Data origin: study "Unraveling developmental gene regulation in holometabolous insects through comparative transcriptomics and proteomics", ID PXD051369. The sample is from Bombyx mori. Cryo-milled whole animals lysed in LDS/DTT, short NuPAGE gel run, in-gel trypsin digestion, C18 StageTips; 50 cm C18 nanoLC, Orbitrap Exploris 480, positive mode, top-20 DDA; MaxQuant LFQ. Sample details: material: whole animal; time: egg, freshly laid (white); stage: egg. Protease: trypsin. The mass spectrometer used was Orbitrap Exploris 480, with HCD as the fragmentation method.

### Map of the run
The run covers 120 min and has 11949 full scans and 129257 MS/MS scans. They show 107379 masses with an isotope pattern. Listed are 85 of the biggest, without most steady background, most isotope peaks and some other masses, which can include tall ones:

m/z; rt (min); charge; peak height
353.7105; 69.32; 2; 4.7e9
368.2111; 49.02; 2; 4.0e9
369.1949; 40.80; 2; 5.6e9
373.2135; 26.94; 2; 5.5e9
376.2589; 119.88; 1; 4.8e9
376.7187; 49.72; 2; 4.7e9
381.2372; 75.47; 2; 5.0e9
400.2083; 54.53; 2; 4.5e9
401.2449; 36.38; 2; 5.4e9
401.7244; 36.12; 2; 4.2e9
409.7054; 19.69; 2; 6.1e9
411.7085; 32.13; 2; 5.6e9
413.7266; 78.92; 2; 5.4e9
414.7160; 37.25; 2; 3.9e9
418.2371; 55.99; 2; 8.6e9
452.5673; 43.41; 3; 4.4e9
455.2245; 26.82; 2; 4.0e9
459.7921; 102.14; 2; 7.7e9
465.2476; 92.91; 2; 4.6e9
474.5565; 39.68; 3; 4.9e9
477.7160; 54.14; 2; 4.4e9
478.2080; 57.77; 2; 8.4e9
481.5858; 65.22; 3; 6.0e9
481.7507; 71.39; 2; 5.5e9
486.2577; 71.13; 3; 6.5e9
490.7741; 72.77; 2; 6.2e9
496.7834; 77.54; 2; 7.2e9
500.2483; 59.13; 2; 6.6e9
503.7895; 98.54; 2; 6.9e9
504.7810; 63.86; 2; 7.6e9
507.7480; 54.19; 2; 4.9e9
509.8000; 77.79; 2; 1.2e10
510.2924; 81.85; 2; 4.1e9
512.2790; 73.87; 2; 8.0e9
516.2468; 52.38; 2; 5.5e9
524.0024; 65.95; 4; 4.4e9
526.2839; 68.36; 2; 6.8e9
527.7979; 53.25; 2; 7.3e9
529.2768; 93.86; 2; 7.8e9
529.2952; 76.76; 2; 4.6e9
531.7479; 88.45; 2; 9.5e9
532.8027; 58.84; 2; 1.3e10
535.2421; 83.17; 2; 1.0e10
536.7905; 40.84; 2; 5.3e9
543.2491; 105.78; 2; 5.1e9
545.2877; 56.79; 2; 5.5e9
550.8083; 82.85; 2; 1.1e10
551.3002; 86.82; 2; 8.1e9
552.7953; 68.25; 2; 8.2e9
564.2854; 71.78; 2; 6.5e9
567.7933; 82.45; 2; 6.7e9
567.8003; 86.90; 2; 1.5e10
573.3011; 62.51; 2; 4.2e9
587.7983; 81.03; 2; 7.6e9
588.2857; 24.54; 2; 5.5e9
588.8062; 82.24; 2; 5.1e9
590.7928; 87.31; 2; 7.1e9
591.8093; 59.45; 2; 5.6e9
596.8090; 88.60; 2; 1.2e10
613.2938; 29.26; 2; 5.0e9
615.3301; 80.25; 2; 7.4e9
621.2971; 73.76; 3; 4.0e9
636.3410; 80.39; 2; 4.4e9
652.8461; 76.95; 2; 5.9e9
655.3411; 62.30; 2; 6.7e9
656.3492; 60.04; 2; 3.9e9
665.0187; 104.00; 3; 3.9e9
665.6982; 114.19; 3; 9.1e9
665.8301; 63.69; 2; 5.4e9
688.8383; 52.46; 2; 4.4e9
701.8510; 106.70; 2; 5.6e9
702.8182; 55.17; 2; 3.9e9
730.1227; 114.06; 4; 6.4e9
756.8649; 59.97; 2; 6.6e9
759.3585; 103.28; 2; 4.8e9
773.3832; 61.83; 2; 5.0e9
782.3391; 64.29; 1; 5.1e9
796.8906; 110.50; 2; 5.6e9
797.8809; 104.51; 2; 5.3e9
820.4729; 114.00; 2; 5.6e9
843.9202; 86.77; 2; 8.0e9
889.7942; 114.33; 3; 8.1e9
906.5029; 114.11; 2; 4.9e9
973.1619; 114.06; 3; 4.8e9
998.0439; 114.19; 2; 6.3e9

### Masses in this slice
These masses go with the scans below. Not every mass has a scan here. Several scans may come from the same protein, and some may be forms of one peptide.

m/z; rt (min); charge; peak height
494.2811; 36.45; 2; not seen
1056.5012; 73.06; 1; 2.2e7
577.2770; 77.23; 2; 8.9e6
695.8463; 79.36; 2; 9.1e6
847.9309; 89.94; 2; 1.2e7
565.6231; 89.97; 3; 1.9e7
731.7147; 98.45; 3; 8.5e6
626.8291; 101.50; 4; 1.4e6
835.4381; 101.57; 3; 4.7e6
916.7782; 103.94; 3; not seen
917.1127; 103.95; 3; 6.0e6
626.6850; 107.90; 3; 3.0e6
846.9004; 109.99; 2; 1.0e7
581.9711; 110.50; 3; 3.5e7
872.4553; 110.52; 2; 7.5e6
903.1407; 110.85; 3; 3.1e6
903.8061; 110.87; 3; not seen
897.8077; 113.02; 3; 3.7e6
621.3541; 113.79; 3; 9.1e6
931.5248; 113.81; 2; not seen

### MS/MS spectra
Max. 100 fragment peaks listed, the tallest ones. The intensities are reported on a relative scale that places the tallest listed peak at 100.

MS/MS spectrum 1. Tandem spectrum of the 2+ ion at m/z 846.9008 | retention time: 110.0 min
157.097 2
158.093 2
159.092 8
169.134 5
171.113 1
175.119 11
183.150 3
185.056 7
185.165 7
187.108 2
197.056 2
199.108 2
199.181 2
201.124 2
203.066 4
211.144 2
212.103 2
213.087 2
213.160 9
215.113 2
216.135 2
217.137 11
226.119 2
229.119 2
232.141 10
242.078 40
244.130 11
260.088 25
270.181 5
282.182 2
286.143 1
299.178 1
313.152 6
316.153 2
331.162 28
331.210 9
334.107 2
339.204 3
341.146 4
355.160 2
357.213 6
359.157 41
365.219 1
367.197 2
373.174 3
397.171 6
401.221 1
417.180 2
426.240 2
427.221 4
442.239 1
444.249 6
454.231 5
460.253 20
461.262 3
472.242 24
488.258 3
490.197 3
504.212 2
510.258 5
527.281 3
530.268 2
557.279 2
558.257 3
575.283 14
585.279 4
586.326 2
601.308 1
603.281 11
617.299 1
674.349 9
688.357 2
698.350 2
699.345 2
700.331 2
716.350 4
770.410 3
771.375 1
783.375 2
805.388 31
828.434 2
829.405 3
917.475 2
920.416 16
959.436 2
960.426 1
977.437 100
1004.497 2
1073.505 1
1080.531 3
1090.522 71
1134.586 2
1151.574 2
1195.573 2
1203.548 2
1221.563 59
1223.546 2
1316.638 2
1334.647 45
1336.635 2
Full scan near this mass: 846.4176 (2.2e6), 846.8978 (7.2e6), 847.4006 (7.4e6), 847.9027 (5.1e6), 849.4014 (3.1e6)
Ranked matches:
* DSGVLMLGDMVDEVGR: 0.99
Source protein: Delta(24)-sterol reductase (101738979, A0A8R2AHW6)
Annotation:
ion	m/z
int. GV	157.10
y1-NH3	158.09
int. LG	171.11
y1	175.12
b2-H2O	185.06
int. VL-CO	185.17
int. EV-CO	201.12
b2	203.07
int. VL	213.16
y2-NH3	215.11
int. SGV-H2O	226.12
int. EV	229.12
y2	232.14
b3-H2O	242.08
int. SGV	244.13
b3	260.09
int. GVL	270.18
int. LGD	286.14
a4	331.16
y3	331.21
b4-H2O	341.15
int. SGVL	357.21
b4	359.16
int. GVLM	401.22
int. MLGD	417.18
y4-H2O	442.24
a5	444.25
b5-H2O	454.23
y4	460.25
b5	472.24
y5-NH3	558.26
y5	575.28
b6	603.28
y6	674.35
b7-H2O	698.35
y7	805.39
y8	920.42
y9	977.44
y10	1090.52
y11-H2O	1203.55
y11	1221.56
y12-H2O	1316.64
y12	1334.65

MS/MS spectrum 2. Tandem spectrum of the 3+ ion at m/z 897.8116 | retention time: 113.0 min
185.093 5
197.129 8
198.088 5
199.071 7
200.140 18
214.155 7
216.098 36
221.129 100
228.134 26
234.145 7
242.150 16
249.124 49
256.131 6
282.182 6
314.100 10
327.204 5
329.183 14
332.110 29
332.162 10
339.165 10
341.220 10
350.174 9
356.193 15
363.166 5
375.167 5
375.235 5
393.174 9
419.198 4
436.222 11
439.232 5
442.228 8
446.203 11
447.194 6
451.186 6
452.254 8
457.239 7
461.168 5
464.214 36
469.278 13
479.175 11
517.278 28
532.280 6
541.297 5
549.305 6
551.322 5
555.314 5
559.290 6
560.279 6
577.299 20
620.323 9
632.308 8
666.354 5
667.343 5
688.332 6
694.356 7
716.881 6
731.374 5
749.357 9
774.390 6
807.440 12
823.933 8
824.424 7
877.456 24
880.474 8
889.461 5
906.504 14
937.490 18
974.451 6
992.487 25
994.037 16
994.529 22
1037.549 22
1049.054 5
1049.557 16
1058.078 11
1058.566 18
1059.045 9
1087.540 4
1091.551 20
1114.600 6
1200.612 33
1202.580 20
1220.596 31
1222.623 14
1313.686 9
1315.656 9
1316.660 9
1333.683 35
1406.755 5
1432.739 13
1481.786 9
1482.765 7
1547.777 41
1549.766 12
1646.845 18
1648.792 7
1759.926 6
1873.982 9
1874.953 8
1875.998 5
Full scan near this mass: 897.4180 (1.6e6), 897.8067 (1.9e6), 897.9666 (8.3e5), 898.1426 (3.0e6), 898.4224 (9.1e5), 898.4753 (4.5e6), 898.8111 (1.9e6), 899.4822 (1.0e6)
Ranked matches:
* TFTNIQINLVDVLEVDKENMTVR: 0.90
Source protein: Delta(24)-sterol reductase (101738979, A0A8R2AHW6)
Annotation:
ion	m/z
int. TN-H2O	198.09
int. NI-CO	200.14
int. IQ-CO	214.16
int. TN	216.10
a2	221.13
int. NI	228.13
int. IQ	242.15
b2	249.12
int. NLV	327.20
int. TNI	329.18
b3-H2O	332.16
int. INL	341.22
b3	350.17
int. NIQ	356.19
int. FTN	363.17
y3	375.24
a4	436.22
y7^2	439.23
int. NLVD	442.23
b4-H2O	446.20
b4-NH3	447.19
int. TNIQ	457.24
b4	464.21
int. NIQI	469.28
a5	549.31
b5-H2O	559.29
b5-NH3	560.28
b5	577.30
y5	620.32
y11^2	667.34
b6-NH3	688.33
y12^2	716.88
y6	749.36
y13^2	774.39
y14^2	823.93
y7	877.46
y15^2	880.47
y16^2	937.49
y8	992.49
y17^2	994.04
y18-H2O^2	1049.05
y18-NH3^2	1049.56
y9	1091.55
y19^2	1114.60
b21-H2O^2	1200.61
y10-H2O	1202.58
y10	1220.60
y11-H2O	1315.66
y11-NH3	1316.66
y11	1333.68
y12	1432.74
y13	1547.78
y14	1646.85
y15	1759.93
y16	1873.98
Apparently also in the isolation window: EPSPALYMVLNYELR (2+, m/z 897.96): y5 694.36, y6 807.44, y7 906.50, y8 1037.55, y10 1313.69, y12 1481.79

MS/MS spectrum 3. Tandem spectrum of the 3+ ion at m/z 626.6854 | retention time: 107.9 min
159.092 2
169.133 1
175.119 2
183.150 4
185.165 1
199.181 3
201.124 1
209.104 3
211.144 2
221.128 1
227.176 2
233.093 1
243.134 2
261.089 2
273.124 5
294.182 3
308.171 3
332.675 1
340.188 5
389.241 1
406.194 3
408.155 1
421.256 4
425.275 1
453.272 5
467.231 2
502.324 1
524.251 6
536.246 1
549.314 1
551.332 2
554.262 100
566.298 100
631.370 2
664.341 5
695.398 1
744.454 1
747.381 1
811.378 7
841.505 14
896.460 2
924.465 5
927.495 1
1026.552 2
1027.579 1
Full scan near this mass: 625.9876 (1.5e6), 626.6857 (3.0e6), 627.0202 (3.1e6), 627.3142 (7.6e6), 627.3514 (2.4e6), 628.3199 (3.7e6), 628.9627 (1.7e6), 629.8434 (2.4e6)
Ranked matches:
* AHVIQDM[Oxidation]LIPIELLEK: 0.99
Source protein: Delta(24)-sterol reductase (101738979, A0A8R2AHW6)
Annotation:
ion	m/z
b2	209.10
b3	308.17
b6^2	332.68
y3	389.24
b7^2	406.19
b4	421.26
y4	502.32
b5	549.31
y5	631.37
b6	664.34
y6	744.45
b7-CH4SO	747.38
b7	811.38
y7	841.51
b8	924.47

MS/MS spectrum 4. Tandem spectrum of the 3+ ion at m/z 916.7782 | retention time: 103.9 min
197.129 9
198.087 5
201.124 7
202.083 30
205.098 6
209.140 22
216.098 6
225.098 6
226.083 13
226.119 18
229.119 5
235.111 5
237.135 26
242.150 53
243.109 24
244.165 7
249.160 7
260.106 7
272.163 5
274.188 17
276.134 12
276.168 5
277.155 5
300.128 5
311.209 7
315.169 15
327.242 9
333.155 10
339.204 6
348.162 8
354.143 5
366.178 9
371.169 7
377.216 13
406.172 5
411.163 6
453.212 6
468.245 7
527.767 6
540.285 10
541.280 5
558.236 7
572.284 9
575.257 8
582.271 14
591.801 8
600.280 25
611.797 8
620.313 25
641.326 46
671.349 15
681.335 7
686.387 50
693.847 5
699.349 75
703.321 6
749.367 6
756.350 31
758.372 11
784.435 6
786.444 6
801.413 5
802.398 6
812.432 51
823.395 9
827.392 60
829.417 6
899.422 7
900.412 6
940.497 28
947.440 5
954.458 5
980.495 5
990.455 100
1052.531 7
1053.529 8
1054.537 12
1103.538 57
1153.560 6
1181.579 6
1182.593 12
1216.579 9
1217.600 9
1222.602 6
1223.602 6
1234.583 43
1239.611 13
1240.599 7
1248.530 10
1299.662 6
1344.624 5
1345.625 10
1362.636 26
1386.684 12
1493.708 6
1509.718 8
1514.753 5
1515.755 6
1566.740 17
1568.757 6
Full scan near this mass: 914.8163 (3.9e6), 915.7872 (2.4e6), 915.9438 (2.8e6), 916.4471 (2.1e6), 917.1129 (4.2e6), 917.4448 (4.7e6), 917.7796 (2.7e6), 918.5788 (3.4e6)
Ranked matches:
* HVESFVIQNQGFQMLYADTYTTR: 0.99
Source protein: Delta(24)-sterol reductase (101738979, A0A8R2AHW6)
Annotation:
ion	m/z
int. VE-CO	201.12
int. GF	205.10
a2	209.14
int. VE	229.12
b2	237.14
int. IQ	242.15
int. QN	243.11
int. LY-CO	249.16
int. QM	260.11
int. FQ	276.13
y2	276.17
int. LY	277.16
int. QGF	333.16
b3	366.18
int. QNQ	371.17
y3	377.22
b4	453.21
b9^2	527.77
y4	540.29
a5	572.28
b5-H2O	582.27
b10^2	591.80
b5	600.28
b11-NH3^2	611.80
b11^2	620.31
y5	641.33
a6	671.35
b6-H2O	681.34
b12^2	693.85
b6	699.35
b13-NH3^2	749.37
y6	756.35
a7	784.44
b7	812.43
b14^2	823.40
y7	827.39
b8	940.50
y8	990.46
b9	1054.54
y9	1103.54
b10	1182.59
y10-H2O	1216.58
y10	1234.58
b11	1239.61
y11-H2O	1344.62
y11-NH3	1345.63
y11	1362.64
b12	1386.68
y12	1509.72
b13	1514.75
b13 13C	1515.76
y13	1566.74

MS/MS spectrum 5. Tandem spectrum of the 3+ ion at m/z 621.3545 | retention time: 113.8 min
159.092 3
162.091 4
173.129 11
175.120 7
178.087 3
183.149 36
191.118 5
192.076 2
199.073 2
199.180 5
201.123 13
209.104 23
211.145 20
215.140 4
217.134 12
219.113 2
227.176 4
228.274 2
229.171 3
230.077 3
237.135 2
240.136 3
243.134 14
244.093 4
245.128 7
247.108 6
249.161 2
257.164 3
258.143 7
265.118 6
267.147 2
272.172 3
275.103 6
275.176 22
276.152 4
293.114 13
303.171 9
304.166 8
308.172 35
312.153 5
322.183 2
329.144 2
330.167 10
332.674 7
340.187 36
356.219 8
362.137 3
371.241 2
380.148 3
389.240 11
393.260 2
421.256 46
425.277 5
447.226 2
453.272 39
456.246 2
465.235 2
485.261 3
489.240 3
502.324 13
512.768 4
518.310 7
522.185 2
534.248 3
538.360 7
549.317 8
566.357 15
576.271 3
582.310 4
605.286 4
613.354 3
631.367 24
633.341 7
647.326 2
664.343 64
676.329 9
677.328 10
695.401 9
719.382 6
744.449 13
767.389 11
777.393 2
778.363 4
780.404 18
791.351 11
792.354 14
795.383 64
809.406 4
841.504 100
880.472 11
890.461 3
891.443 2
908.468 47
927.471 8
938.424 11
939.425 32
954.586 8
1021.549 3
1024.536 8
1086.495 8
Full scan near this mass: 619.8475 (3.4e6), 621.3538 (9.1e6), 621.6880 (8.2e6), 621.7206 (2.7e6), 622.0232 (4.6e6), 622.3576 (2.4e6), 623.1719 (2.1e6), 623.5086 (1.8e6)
Relative to scan 3, the neutral mass is about 15.99 Da lighter. Recurring here: that scan's b5, b6, b6^2, y3, y4, y5, y6 and y7. Moved by the same mass: scan 3's b7 to 795.38, b8 to 908.47.
Ranked matches:
* AHVIQDMLIPIELLEK: 0.99
Source protein: Delta(24)-sterol reductase (101738979, A0A8R2AHW6)
Annotation:
ion	m/z
int. IP-CO	183.15
int. LI-CO	199.18
b2	209.10
int. IP	211.15
int. IE-CO	215.14
int. LI	227.18
int. HV	237.14
int. IE	243.13
int. QD	244.09
y2-H2O	258.14
y2	276.15
b3	308.17
b6^2	332.67
int. PIE	340.19
int. IEL	356.22
y3	389.24
a4	393.26
b4	421.26
int. IPIE	453.27
int. VIQD	456.25
int. ELLE	485.26
y4	502.32
b5	549.32
int. PIELL	566.36
y5-H2O	613.35
y5	631.37
b6	664.34
int. PIELLE	695.40
y6	744.45
a7	767.39
b7-NH3	778.36
b7	795.38
y7	841.50
a8	880.47
b8-H2O	890.46
b8-NH3	891.44
b8	908.47
y8	954.59
b9	1021.55

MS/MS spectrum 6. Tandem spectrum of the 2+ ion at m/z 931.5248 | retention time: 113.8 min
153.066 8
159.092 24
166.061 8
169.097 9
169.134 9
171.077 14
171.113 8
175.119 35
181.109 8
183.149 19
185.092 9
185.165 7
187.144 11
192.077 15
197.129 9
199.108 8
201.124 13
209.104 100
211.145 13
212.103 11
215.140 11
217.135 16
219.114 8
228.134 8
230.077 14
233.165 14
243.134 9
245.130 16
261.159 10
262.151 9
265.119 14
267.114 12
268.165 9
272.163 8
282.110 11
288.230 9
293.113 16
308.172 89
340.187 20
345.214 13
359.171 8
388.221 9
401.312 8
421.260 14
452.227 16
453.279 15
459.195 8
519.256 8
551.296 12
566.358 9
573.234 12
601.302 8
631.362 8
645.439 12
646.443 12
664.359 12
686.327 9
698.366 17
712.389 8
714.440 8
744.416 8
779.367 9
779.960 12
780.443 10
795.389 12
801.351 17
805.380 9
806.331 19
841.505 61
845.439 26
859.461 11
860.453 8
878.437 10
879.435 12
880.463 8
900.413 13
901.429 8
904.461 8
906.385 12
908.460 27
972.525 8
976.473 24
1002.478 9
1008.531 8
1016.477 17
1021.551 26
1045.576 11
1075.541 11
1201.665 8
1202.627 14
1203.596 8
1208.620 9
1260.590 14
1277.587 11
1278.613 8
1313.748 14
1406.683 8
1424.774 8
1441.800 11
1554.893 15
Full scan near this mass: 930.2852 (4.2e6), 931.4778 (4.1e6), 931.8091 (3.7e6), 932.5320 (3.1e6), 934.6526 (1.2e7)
Same neutral mass as scan 5, in a different charge state and at about the same time. Shared peaks include that scan's b2, b3, b4, b7, b8, b9, y5 and y7.
Ranked matches:
* AHVIQDMLIPIELLEK: 0.99
Source protein: Delta(24)-sterol reductase (101738979, A0A8R2AHW6)
Annotation:
ion	m/z
a2	181.11
b2	209.10
b3	308.17
int. PIE	340.19
b4	421.26
b10-NH3^2	551.30
int. PIELL	566.36
y5	631.36
y12-H2O^2	712.39
b7	795.39
y7	841.51
b8	908.46
b9	1021.55
y11	1313.75
y12-NH3	1424.77
y12	1441.80
y13	1554.89

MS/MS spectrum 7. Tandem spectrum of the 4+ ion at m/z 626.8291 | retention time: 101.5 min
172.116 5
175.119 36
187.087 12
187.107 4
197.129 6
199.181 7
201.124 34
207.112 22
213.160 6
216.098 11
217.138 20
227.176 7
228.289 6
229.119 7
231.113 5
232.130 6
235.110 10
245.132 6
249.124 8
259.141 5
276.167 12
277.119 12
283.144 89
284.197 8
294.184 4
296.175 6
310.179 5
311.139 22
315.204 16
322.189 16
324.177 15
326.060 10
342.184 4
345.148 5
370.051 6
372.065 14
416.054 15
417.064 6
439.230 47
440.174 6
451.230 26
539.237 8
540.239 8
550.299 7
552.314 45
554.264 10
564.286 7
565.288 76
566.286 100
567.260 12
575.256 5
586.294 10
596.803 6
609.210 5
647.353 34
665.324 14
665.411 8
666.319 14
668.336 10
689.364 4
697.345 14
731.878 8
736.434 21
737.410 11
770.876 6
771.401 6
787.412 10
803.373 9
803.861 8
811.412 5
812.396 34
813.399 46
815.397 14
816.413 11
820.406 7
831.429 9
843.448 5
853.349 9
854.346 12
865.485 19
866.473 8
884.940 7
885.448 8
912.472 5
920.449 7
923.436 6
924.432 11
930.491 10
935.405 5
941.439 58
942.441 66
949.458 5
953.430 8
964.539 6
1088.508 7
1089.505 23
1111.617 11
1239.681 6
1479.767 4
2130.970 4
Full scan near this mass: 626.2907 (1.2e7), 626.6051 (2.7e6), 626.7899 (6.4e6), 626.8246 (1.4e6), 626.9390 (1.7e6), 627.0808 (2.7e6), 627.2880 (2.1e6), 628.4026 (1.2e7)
Ranked matches:
* FSQESLKPNPHQFVEALLYTR: 0.99
Source protein: Delta(24)-sterol reductase (101738979, A0A8R2AHW6)
Annotation:
ion	m/z
y1	175.12
a2	207.11
b2	235.11
y2-NH3	259.14
y2	276.17
y3	439.23
y4	552.31
y5	665.41
b18^3	689.36
b12^2	697.35
y6	736.43
y12^2	737.41
b13^2	770.88
b14-H2O^2	811.41
b7	820.41
y7	865.49
b15^2	884.94
b15^2 13C	885.45
b16^2	920.45
y8	964.54
y9	1111.62
y10	1239.68

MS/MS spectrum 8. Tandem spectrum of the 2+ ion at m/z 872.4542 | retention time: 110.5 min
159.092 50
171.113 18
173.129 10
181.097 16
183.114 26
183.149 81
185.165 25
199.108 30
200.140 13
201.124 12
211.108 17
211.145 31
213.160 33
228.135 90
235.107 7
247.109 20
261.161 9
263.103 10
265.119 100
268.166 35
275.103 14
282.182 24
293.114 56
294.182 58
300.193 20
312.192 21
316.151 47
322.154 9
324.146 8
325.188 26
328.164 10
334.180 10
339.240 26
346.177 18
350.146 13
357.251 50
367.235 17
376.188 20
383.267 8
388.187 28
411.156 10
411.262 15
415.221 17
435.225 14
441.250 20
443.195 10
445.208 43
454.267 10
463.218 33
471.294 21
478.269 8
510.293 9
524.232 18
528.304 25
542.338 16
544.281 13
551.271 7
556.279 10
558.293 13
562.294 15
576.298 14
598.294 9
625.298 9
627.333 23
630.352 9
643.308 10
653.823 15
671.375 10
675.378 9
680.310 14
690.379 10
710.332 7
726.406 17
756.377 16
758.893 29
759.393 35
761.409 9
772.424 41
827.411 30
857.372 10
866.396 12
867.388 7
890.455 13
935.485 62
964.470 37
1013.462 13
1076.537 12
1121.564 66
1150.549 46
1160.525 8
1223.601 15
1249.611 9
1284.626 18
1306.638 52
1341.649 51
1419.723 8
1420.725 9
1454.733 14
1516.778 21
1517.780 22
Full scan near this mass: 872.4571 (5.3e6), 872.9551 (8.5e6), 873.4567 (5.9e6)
Ranked matches:
* LNPIGVWHAEWFFK: 0.99
Source protein: Delta(24)-sterol reductase (101738979, A0A8R2AHW6)
Annotation:
ion	m/z
immonium W	159.09
a2	200.14
b2-NH3	211.11
b2	228.14
int. PIG	268.17
y2	294.18
b3	325.19
int. PIGV	367.24
y3	441.25
b5-NH3	478.27
y4	627.33
y10^2	653.82
int. PIGVWH	690.38
y5	756.38
y12^2	758.89
y12^2 13C	759.39
y6	827.41
y7	964.47
y8	1150.55
y9	1249.61
y10	1306.64
y11	1419.72
y11 13C	1420.73
y12	1516.78
y12 13C	1517.78

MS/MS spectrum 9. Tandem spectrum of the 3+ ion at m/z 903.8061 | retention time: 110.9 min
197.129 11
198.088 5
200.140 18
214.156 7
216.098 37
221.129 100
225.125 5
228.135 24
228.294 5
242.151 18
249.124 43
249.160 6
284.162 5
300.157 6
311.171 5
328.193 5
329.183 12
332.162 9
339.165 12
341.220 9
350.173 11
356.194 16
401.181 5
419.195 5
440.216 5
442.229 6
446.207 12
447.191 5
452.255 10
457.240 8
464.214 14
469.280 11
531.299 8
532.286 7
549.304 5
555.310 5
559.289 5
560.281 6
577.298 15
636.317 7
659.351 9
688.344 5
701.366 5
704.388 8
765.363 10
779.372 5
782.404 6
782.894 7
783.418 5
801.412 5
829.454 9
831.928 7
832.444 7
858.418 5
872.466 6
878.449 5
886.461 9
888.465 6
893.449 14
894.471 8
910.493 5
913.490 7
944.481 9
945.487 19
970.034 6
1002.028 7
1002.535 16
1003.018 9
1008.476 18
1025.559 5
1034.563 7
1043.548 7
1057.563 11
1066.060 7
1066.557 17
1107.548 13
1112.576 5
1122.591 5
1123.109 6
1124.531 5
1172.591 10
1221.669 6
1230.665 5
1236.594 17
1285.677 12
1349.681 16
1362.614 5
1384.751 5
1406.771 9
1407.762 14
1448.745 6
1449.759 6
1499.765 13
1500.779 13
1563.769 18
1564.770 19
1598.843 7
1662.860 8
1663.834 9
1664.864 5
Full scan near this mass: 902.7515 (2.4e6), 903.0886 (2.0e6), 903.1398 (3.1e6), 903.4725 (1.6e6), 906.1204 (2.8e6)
Ranked matches:
* TFTNIQINLVDVLEVDKENM[Oxidation]TVR picked at isotope +2: 0.99
Source protein: Delta(24)-sterol reductase (101738979, A0A8R2AHW6)
Annotation:
ion	m/z
int. TN-H2O	198.09
int. NI-CO	200.14
int. IQ-CO	214.16
int. TN	216.10
a2	221.13
int. NI	228.14
int. IQ	242.15
b2	249.12
int. TNI-H2O	311.17
int. TNI	329.18
b3-H2O	332.16
int. INL	341.22
b3	350.17
int. NIQ	356.19
int. NLVD	442.23
b4-H2O	446.21
b4-NH3	447.19
int. TNIQ	457.24
b4	464.21
int. NIQI	469.28
a5	549.30
b5-H2O	559.29
b5-NH3	560.28
b5	577.30
y5	636.32
y6	765.36
b7-NH3	801.41
y7-CH4SO	829.45
y14^2	831.93
y15^2	888.47
y7	893.45
y16-CH4SO^2	913.49
y8-CH4SO	944.48
y16^2	945.49
y17-CH4SO^2	970.03
y17^2	1002.03
y17^2 13C	1002.54
y8	1008.48
y9-CH4SO	1043.55
y18-NH3^2	1057.56
y18^2	1066.06
y18^2 13C	1066.56
y9	1107.55
y19^2	1122.59
y10-CH4SO	1172.59
y10	1236.59
y11-CH4SO	1285.68
y11	1349.68
y12-CH4SO	1384.75
y12	1448.75
y12 13C	1449.76
y13-CH4SO	1499.77
y13-CH4SO 13C	1500.78
y13	1563.77
y13 13C	1564.77
y14-CH4SO	1598.84
y14	1662.86

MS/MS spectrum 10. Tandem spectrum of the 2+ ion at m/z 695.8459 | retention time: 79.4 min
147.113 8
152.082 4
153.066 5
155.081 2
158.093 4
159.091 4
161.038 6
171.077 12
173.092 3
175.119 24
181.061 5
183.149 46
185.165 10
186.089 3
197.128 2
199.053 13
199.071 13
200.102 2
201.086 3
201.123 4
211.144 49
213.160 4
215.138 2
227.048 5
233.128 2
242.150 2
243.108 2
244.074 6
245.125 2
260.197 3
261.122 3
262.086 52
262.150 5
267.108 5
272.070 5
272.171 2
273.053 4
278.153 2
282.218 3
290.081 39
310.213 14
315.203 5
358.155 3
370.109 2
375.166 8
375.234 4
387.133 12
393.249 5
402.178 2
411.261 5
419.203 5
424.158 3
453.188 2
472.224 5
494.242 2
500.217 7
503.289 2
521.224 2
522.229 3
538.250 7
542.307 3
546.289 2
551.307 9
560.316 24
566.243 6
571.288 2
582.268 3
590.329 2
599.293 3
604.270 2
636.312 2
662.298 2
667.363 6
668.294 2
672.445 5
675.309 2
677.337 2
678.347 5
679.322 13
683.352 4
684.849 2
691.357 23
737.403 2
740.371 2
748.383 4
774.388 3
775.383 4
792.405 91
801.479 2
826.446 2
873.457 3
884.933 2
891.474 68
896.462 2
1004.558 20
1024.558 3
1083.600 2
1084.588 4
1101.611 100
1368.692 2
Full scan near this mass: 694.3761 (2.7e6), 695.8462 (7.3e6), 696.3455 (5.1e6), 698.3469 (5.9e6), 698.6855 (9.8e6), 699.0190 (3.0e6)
Ranked matches:
* C[Carbamidomethyl]EPLVTMGQLSR: 0.99
Source protein: Delta(24)-sterol reductase (101738979, A0A8R2AHW6)
Annotation:
ion	m/z
y1-NH3	158.09
y1	175.12
int. PL-CO	183.15
int. LV-CO	185.17
int. GQ	186.09
int. VT	201.12
int. PL	211.14
int. LV	213.16
int. QL	242.15
y2-NH3	245.13
a2	262.09
y2	262.15
b2-H2O	272.07
b2	290.08
int. PLV	310.21
y3	375.23
b3	387.13
int. PLVT	411.26
a4	472.22
b4	500.22
y5-H2O	542.31
y10^2	551.31
y5	560.32
a5	571.29
b5	599.29
y6	691.36
y7-H2O	774.39
y7-NH3	775.38
y7	792.41
y8-H2O	873.46
y8	891.47
y9	1004.56
y10-H2O	1083.60
y10-NH3	1084.59
y10	1101.61

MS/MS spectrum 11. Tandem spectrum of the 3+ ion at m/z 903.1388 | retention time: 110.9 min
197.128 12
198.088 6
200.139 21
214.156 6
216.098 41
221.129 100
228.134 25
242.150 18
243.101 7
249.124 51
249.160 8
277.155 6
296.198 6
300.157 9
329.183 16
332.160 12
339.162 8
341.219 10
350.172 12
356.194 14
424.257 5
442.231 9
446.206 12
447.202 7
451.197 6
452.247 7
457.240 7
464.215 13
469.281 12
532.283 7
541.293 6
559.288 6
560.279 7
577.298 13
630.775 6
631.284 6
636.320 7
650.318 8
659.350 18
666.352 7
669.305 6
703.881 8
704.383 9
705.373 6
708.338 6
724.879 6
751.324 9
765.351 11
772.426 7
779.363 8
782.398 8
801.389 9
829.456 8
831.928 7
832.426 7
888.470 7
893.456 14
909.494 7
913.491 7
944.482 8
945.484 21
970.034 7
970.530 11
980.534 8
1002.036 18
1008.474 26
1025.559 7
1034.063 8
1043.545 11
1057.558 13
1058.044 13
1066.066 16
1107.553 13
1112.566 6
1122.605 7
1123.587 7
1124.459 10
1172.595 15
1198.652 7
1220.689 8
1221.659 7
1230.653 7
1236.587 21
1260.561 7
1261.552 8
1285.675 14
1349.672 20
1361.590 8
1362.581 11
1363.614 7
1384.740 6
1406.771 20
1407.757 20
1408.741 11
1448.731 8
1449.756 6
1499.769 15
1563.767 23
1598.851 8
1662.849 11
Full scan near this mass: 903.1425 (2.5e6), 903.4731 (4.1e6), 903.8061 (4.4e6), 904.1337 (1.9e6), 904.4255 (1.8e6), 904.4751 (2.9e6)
Against scan 2, the neutral mass is about 15.98 Da heavier. Recurring here: scan 2's b2, b3, b4 and b5. Moved by the same mass: scan 2's y5 to 636.32, y6 to 765.35, y7 to 893.46, y8 to 1008.47, y9 to 1107.55.
Ranked matches:
* TFTNIQINLVDVLEVDKENM[Oxidation]TVR: 0.99
Source protein: Delta(24)-sterol reductase (101738979, A0A8R2AHW6)
Annotation:
ion	m/z
int. TN-H2O	198.09
int. NI-CO	200.14
int. IQ-CO	214.16
int. TN	216.10
a2	221.13
int. NI	228.13
int. IQ	242.15
b2	249.12
int. TNI	329.18
b3-H2O	332.16
int. INL	341.22
b3	350.17
int. NIQ	356.19
int. NLVD	442.23
b4-H2O	446.21
int. TNIQ	457.24
b4	464.22
int. NIQI	469.28
b5-H2O	559.29
b5-NH3	560.28
b5	577.30
y5	636.32
y12^2	724.88
y6	765.35
y13^2	782.40
y7-CH4SO	829.46
y14^2	831.93
y14^2 13C	832.43
y15^2	888.47
y7	893.46
y16-CH4SO^2	913.49
y8-CH4SO	944.48
y16^2	945.48
y17-CH4SO^2	970.03
y17-CH4SO^2 13C	970.53
y17^2	1002.04
y8	1008.47
y18-CH4SO^2	1034.06
y18-NH3^2	1057.56
y18^2	1066.07
y9	1107.55
y19^2	1122.61
y10-CH4SO	1172.60
y10	1236.59
y11-CH4SO	1285.68
y11	1349.67
y12	1448.73
y13-CH4SO	1499.77
y13	1563.77
y14-CH4SO	1598.85
y14	1662.85

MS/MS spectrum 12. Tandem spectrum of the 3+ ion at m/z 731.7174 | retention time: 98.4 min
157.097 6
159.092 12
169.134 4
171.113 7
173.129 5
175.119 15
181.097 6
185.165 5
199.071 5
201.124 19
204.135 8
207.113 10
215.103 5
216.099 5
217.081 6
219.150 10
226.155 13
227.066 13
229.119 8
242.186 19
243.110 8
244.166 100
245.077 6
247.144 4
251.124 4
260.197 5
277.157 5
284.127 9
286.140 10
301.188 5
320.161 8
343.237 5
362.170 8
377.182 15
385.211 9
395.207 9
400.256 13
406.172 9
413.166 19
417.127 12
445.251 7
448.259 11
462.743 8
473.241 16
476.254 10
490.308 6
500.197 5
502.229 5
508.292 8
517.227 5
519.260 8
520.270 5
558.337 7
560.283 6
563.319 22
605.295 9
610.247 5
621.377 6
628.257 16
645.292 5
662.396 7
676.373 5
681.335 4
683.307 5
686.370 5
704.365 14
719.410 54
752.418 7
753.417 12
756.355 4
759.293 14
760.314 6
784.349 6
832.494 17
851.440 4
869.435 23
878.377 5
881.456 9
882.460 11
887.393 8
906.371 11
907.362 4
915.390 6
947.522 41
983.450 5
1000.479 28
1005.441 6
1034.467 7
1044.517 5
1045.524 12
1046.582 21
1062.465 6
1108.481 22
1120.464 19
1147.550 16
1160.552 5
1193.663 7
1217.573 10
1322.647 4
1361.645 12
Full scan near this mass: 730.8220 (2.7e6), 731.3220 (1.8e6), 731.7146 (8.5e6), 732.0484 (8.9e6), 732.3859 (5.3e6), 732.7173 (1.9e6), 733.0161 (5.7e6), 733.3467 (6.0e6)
Ranked matches:
* IKPGEESQMFVDIGVYGVPK: 0.99
Source protein: Delta(24)-sterol reductase (101738979, A0A8R2AHW6)
Annotation:
ion	m/z
y2-H2O	226.16
b2	242.19
y2	244.17
int. PGE	284.13
int. DIG	286.14
int. GVY	320.16
y3	343.24
int. FVD	362.17
int. GVYG	377.18
int. VDIG	385.21
y4	400.26
int. PGEE	413.17
int. PGEES	500.20
y5	563.32
int. PGEESQ	628.26
y6	662.40
y7	719.41
y8	832.49
b8	869.44
y9	947.52
b9-NH3	983.45
b9	1000.48
y10	1046.58
b10	1147.55
y11	1193.66
b12	1361.65

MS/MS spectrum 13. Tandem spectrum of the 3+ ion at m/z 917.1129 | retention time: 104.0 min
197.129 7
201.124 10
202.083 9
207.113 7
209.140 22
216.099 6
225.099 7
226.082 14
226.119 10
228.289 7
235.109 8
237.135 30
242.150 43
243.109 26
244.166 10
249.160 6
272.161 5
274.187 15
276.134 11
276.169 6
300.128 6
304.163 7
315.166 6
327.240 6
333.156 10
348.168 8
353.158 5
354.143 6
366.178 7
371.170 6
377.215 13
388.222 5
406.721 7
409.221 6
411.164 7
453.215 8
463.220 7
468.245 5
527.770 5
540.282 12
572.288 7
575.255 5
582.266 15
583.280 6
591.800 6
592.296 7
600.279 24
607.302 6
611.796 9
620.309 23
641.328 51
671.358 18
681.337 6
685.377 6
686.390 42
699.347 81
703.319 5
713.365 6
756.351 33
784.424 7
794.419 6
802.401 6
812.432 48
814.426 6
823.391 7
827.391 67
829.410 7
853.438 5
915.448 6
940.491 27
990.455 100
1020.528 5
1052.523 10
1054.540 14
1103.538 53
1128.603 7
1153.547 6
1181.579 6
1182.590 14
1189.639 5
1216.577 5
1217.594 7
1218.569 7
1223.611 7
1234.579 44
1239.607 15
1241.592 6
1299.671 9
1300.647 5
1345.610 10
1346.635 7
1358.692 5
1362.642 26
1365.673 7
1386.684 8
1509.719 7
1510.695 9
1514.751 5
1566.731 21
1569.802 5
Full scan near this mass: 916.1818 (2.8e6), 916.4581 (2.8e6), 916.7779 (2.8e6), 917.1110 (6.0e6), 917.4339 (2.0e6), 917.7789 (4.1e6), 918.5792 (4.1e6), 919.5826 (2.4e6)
Ranked matches:
* HVESFVIQNQGFQMLYADTYTTR picked at isotope +1: 0.99
Source protein: Delta(24)-sterol reductase (101738979, A0A8R2AHW6)
Annotation:
ion	m/z
int. SF-CO	207.11
a2	209.14
int. SF	235.11
b2	237.14
int. IQ	242.15
int. QN	243.11
int. FQ	276.13
y2	276.17
int. QGF	333.16
b3-H2O	348.17
b3	366.18
int. QNQ	371.17
y3	377.22
b7^2	406.72
b4	453.22
int. VESF	463.22
b9^2	527.77
y4	540.28
a5	572.29
b5-H2O	582.27
b10-NH3^2	583.28
b10^2	591.80
b10^2 13C	592.30
b5	600.28
b11-NH3^2	611.80
b11^2	620.31
y5	641.33
b6-H2O	681.34
b6	699.35
y6	756.35
b7-H2O	794.42
b7	812.43
b14^2	823.39
y7	827.39
b8	940.49
y8	990.46
b9	1054.54
y9	1103.54
b10	1182.59
y10-H2O	1216.58
y10	1234.58
b11	1239.61
y11-NH3	1345.61
a12	1358.69
y11	1362.64
b12	1386.68
y12	1509.72
b13	1514.75
y13	1566.73

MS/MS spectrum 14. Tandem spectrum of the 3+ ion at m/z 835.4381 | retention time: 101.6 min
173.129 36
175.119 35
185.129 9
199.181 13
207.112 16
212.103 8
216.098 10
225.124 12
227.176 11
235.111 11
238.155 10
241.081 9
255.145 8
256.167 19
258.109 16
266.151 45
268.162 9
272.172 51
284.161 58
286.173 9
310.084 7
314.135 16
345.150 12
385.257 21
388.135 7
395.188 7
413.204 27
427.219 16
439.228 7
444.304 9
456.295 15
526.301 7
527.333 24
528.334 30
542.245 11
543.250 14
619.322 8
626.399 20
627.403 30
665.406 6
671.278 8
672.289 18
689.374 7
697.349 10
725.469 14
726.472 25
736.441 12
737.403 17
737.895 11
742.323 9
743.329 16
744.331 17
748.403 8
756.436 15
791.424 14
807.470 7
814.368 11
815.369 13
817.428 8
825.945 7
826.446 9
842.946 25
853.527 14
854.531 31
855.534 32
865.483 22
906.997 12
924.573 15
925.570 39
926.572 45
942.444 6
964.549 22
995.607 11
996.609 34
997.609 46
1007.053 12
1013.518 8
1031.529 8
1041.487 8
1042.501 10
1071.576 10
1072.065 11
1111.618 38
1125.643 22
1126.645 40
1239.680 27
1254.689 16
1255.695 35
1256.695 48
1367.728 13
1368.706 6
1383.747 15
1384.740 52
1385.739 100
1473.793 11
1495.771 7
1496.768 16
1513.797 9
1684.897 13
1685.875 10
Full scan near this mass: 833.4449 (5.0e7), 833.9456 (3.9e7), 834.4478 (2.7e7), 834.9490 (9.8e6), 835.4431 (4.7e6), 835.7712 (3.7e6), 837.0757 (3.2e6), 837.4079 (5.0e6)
The same neutral mass as scan 7, in a different charge state and at about the same time. Shared peaks include scan 7's y3, y5, y6, y7, y8, y9, y10 and y12^2.
Ranked matches:
* FSQESLKPNPHQFVEALLYTR: 0.99
Source protein: Delta(24)-sterol reductase (101738979, A0A8R2AHW6)
Annotation:
ion	m/z
y1	175.12
a2	207.11
b2	235.11
y3	439.23
y5	665.41
b12^2	697.35
y6	736.44
y12^2	737.40
y14^2	842.95
y7	865.48
y15^2	907.00
y8	964.55
y17^2	1007.05
b9-H2O	1013.52
b9	1031.53
y18^2	1071.58
y9	1111.62
y10	1239.68
y12	1473.79
y14	1684.90

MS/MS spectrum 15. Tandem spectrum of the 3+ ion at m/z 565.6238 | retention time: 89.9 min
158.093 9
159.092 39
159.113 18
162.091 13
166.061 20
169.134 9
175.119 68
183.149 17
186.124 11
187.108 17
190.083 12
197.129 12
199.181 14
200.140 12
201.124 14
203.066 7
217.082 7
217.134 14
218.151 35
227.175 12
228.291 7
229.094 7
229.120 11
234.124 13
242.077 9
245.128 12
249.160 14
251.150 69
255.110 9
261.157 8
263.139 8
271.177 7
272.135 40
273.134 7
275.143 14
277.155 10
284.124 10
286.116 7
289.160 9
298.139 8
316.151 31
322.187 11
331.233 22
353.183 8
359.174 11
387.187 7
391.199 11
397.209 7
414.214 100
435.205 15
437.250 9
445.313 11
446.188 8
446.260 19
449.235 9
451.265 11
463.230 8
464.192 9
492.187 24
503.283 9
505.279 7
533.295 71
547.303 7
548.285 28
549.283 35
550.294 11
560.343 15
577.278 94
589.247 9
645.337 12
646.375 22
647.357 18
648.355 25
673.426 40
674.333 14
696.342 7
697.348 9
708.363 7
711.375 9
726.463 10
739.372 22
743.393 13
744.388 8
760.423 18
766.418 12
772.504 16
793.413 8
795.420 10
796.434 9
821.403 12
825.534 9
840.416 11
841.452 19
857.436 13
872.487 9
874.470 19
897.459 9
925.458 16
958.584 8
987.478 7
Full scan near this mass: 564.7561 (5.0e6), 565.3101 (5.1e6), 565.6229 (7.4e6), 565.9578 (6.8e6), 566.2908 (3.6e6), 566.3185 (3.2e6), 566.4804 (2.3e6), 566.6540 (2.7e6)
Ranked matches:
* IHYYPFNNLSDLAK: 0.99
Source protein: Delta(24)-sterol reductase (101738979, A0A8R2AHW6)
Annotation:
ion	m/z
y2-H2O	200.14
y2-NH3	201.12
y2	218.15
b2	251.15
int. LSD-H2O	298.14
int. LSD	316.15
y3	331.23
int. PFN	359.17
int. SDLA	387.19
b3	414.21
y4	446.26
int. HYY	464.19
y5	533.30
a4	549.28
b4	577.28
y6	646.38
b5	674.33
b12^2	739.37
y7-NH3	743.39
y7	760.42
b6	821.40
y8-NH3	857.44
y8	874.47

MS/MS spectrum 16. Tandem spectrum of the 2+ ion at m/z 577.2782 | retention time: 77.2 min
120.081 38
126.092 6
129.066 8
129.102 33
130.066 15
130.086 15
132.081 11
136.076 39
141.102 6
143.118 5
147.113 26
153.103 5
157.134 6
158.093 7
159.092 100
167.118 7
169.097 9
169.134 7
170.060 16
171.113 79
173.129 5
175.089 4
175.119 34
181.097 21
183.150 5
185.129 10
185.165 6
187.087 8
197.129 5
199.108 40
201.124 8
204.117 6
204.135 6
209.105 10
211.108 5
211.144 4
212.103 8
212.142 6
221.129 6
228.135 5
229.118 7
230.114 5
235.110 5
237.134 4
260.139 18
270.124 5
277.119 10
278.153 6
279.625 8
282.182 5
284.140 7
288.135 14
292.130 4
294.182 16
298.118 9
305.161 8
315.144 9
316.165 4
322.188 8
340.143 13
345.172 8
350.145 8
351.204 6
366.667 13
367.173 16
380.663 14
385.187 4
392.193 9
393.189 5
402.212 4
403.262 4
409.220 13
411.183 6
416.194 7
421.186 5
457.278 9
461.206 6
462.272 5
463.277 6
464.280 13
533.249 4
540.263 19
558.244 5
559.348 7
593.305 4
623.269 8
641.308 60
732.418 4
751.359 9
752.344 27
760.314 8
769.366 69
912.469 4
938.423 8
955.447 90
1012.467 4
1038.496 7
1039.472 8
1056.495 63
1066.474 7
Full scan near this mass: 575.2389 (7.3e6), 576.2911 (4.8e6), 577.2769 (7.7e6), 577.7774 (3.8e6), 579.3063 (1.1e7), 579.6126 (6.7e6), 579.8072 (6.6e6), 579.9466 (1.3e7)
Ranked matches:
* PTWQTMSFR: 0.99
Source protein: Delta(24)-sterol reductase (101738979, A0A8R2AHW6)
Annotation:
ion	m/z
immonium F	120.08
y1-NH3	158.09
immonium W	159.09
a2	171.11
y1	175.12
b2-H2O	181.10
b2	199.11
int. QT-H2O	212.10
int. QT	230.11
int. TW-CO	260.14
int. TW-H2O	270.12
int. TW	288.14
y2-NH3	305.16
int. WQ	315.14
y2	322.19
b3-H2O	367.17
b3	385.19
y3-NH3	392.19
y3	409.22
int. TWQ	416.19
y4	540.26
y5	641.31
y6-H2O	751.36
y6-NH3	752.34
y6	769.37
y7-NH3	938.42
y7	955.45
y8-NH3	1039.47
y8	1056.50

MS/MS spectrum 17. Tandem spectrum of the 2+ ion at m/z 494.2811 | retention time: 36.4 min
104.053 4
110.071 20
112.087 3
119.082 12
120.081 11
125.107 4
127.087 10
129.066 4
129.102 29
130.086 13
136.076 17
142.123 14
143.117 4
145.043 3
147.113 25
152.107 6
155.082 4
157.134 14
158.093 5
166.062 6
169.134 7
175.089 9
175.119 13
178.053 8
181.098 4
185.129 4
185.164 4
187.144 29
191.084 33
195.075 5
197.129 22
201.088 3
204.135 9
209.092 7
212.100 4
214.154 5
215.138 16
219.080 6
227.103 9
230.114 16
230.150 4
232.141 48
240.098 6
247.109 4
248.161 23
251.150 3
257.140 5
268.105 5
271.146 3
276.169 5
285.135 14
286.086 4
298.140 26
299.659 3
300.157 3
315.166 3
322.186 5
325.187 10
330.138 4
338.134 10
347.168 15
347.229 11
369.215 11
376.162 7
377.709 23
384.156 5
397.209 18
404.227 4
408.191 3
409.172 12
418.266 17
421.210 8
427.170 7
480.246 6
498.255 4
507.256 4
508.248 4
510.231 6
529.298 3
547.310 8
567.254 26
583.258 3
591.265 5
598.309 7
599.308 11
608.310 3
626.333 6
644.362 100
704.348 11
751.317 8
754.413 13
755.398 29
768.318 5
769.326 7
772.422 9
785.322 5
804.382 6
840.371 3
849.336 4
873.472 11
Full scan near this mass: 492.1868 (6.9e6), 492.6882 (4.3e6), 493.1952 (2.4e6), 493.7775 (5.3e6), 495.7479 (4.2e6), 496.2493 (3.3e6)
Ranked matches:
* LTQPEAVTK picked at isotope +1: 0.99
Source protein: Delta(24)-sterol reductase (101738979, A0A8R2AHW6)
Annotation:
ion	m/z
y1-H2O	129.10
y1-NH3	130.09
y1	147.11
a2	187.14
b2-H2O	197.13
b2	215.14
y2-H2O	230.15
y2	248.16
int. PEA	298.14
int. EAV	300.16
b3-H2O	325.19
y3	347.23
y7-H2O^2	377.71
int. PEAV	397.21
y4	418.27
int. PEAVT	498.26
y5-H2O	529.30
y5	547.31
y6	644.36
y7-H2O	754.41
y7-NH3	755.40
y7	772.42
y8	873.47

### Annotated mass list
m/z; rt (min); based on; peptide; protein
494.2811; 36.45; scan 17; LTQPEAVTK picked at isotope +1; Delta(24)-sterol reductase (A0A8R2AHW6)
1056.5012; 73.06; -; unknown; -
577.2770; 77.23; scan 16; PTWQTMSFR; Delta(24)-sterol reductase (A0A8R2AHW6)
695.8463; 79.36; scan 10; C[Carbamidomethyl]EPLVTMGQLSR; Delta(24)-sterol reductase (A0A8R2AHW6)
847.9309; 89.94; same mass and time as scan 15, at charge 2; IHYYPFNNLSDLAK; Delta(24)-sterol reductase (A0A8R2AHW6)
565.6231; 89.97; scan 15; IHYYPFNNLSDLAK; Delta(24)-sterol reductase (A0A8R2AHW6)
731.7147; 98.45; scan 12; IKPGEESQMFVDIGVYGVPK; Delta(24)-sterol reductase (A0A8R2AHW6)
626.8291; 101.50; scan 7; FSQESLKPNPHQFVEALLYTR; Delta(24)-sterol reductase (A0A8R2AHW6)
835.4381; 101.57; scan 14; FSQESLKPNPHQFVEALLYTR; Delta(24)-sterol reductase (A0A8R2AHW6)
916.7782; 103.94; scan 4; HVESFVIQNQGFQMLYADTYTTR; Delta(24)-sterol reductase (A0A8R2AHW6)
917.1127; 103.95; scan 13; HVESFVIQNQGFQMLYADTYTTR picked at isotope +1; Delta(24)-sterol reductase (A0A8R2AHW6)
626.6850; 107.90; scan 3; AHVIQDM[Oxidation]LIPIELLEK; Delta(24)-sterol reductase (A0A8R2AHW6)
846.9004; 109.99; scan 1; DSGVLMLGDMVDEVGR; Delta(24)-sterol reductase (A0A8R2AHW6)
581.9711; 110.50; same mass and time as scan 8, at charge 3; LNPIGVWHAEWFFK; Delta(24)-sterol reductase (A0A8R2AHW6)
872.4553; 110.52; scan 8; LNPIGVWHAEWFFK; Delta(24)-sterol reductase (A0A8R2AHW6)
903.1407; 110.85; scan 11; TFTNIQINLVDVLEVDKENM[Oxidation]TVR; Delta(24)-sterol reductase (A0A8R2AHW6)
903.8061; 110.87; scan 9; TFTNIQINLVDVLEVDKENM[Oxidation]TVR picked at isotope +2; Delta(24)-sterol reductase (A0A8R2AHW6)
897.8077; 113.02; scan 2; TFTNIQINLVDVLEVDKENMTVR; Delta(24)-sterol reductase (A0A8R2AHW6)
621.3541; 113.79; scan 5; AHVIQDMLIPIELLEK; Delta(24)-sterol reductase (A0A8R2AHW6)
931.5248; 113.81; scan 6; AHVIQDMLIPIELLEK; Delta(24)-sterol reductase (A0A8R2AHW6)

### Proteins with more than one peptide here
- Scans 1, 2, 3, 4, 5, 6, 7, 8, 9, 10, 11, 12, 13, 14, 15, 16 and 17: 11 peptides of Delta(24)-sterol reductase (101738979, A0A8R2AHW6). These scans cover residues 81-89, 96-130, 226-239, 241-277, 281-294, 356-364, 369-384, 414-433 and 445-467 of its 506 residues.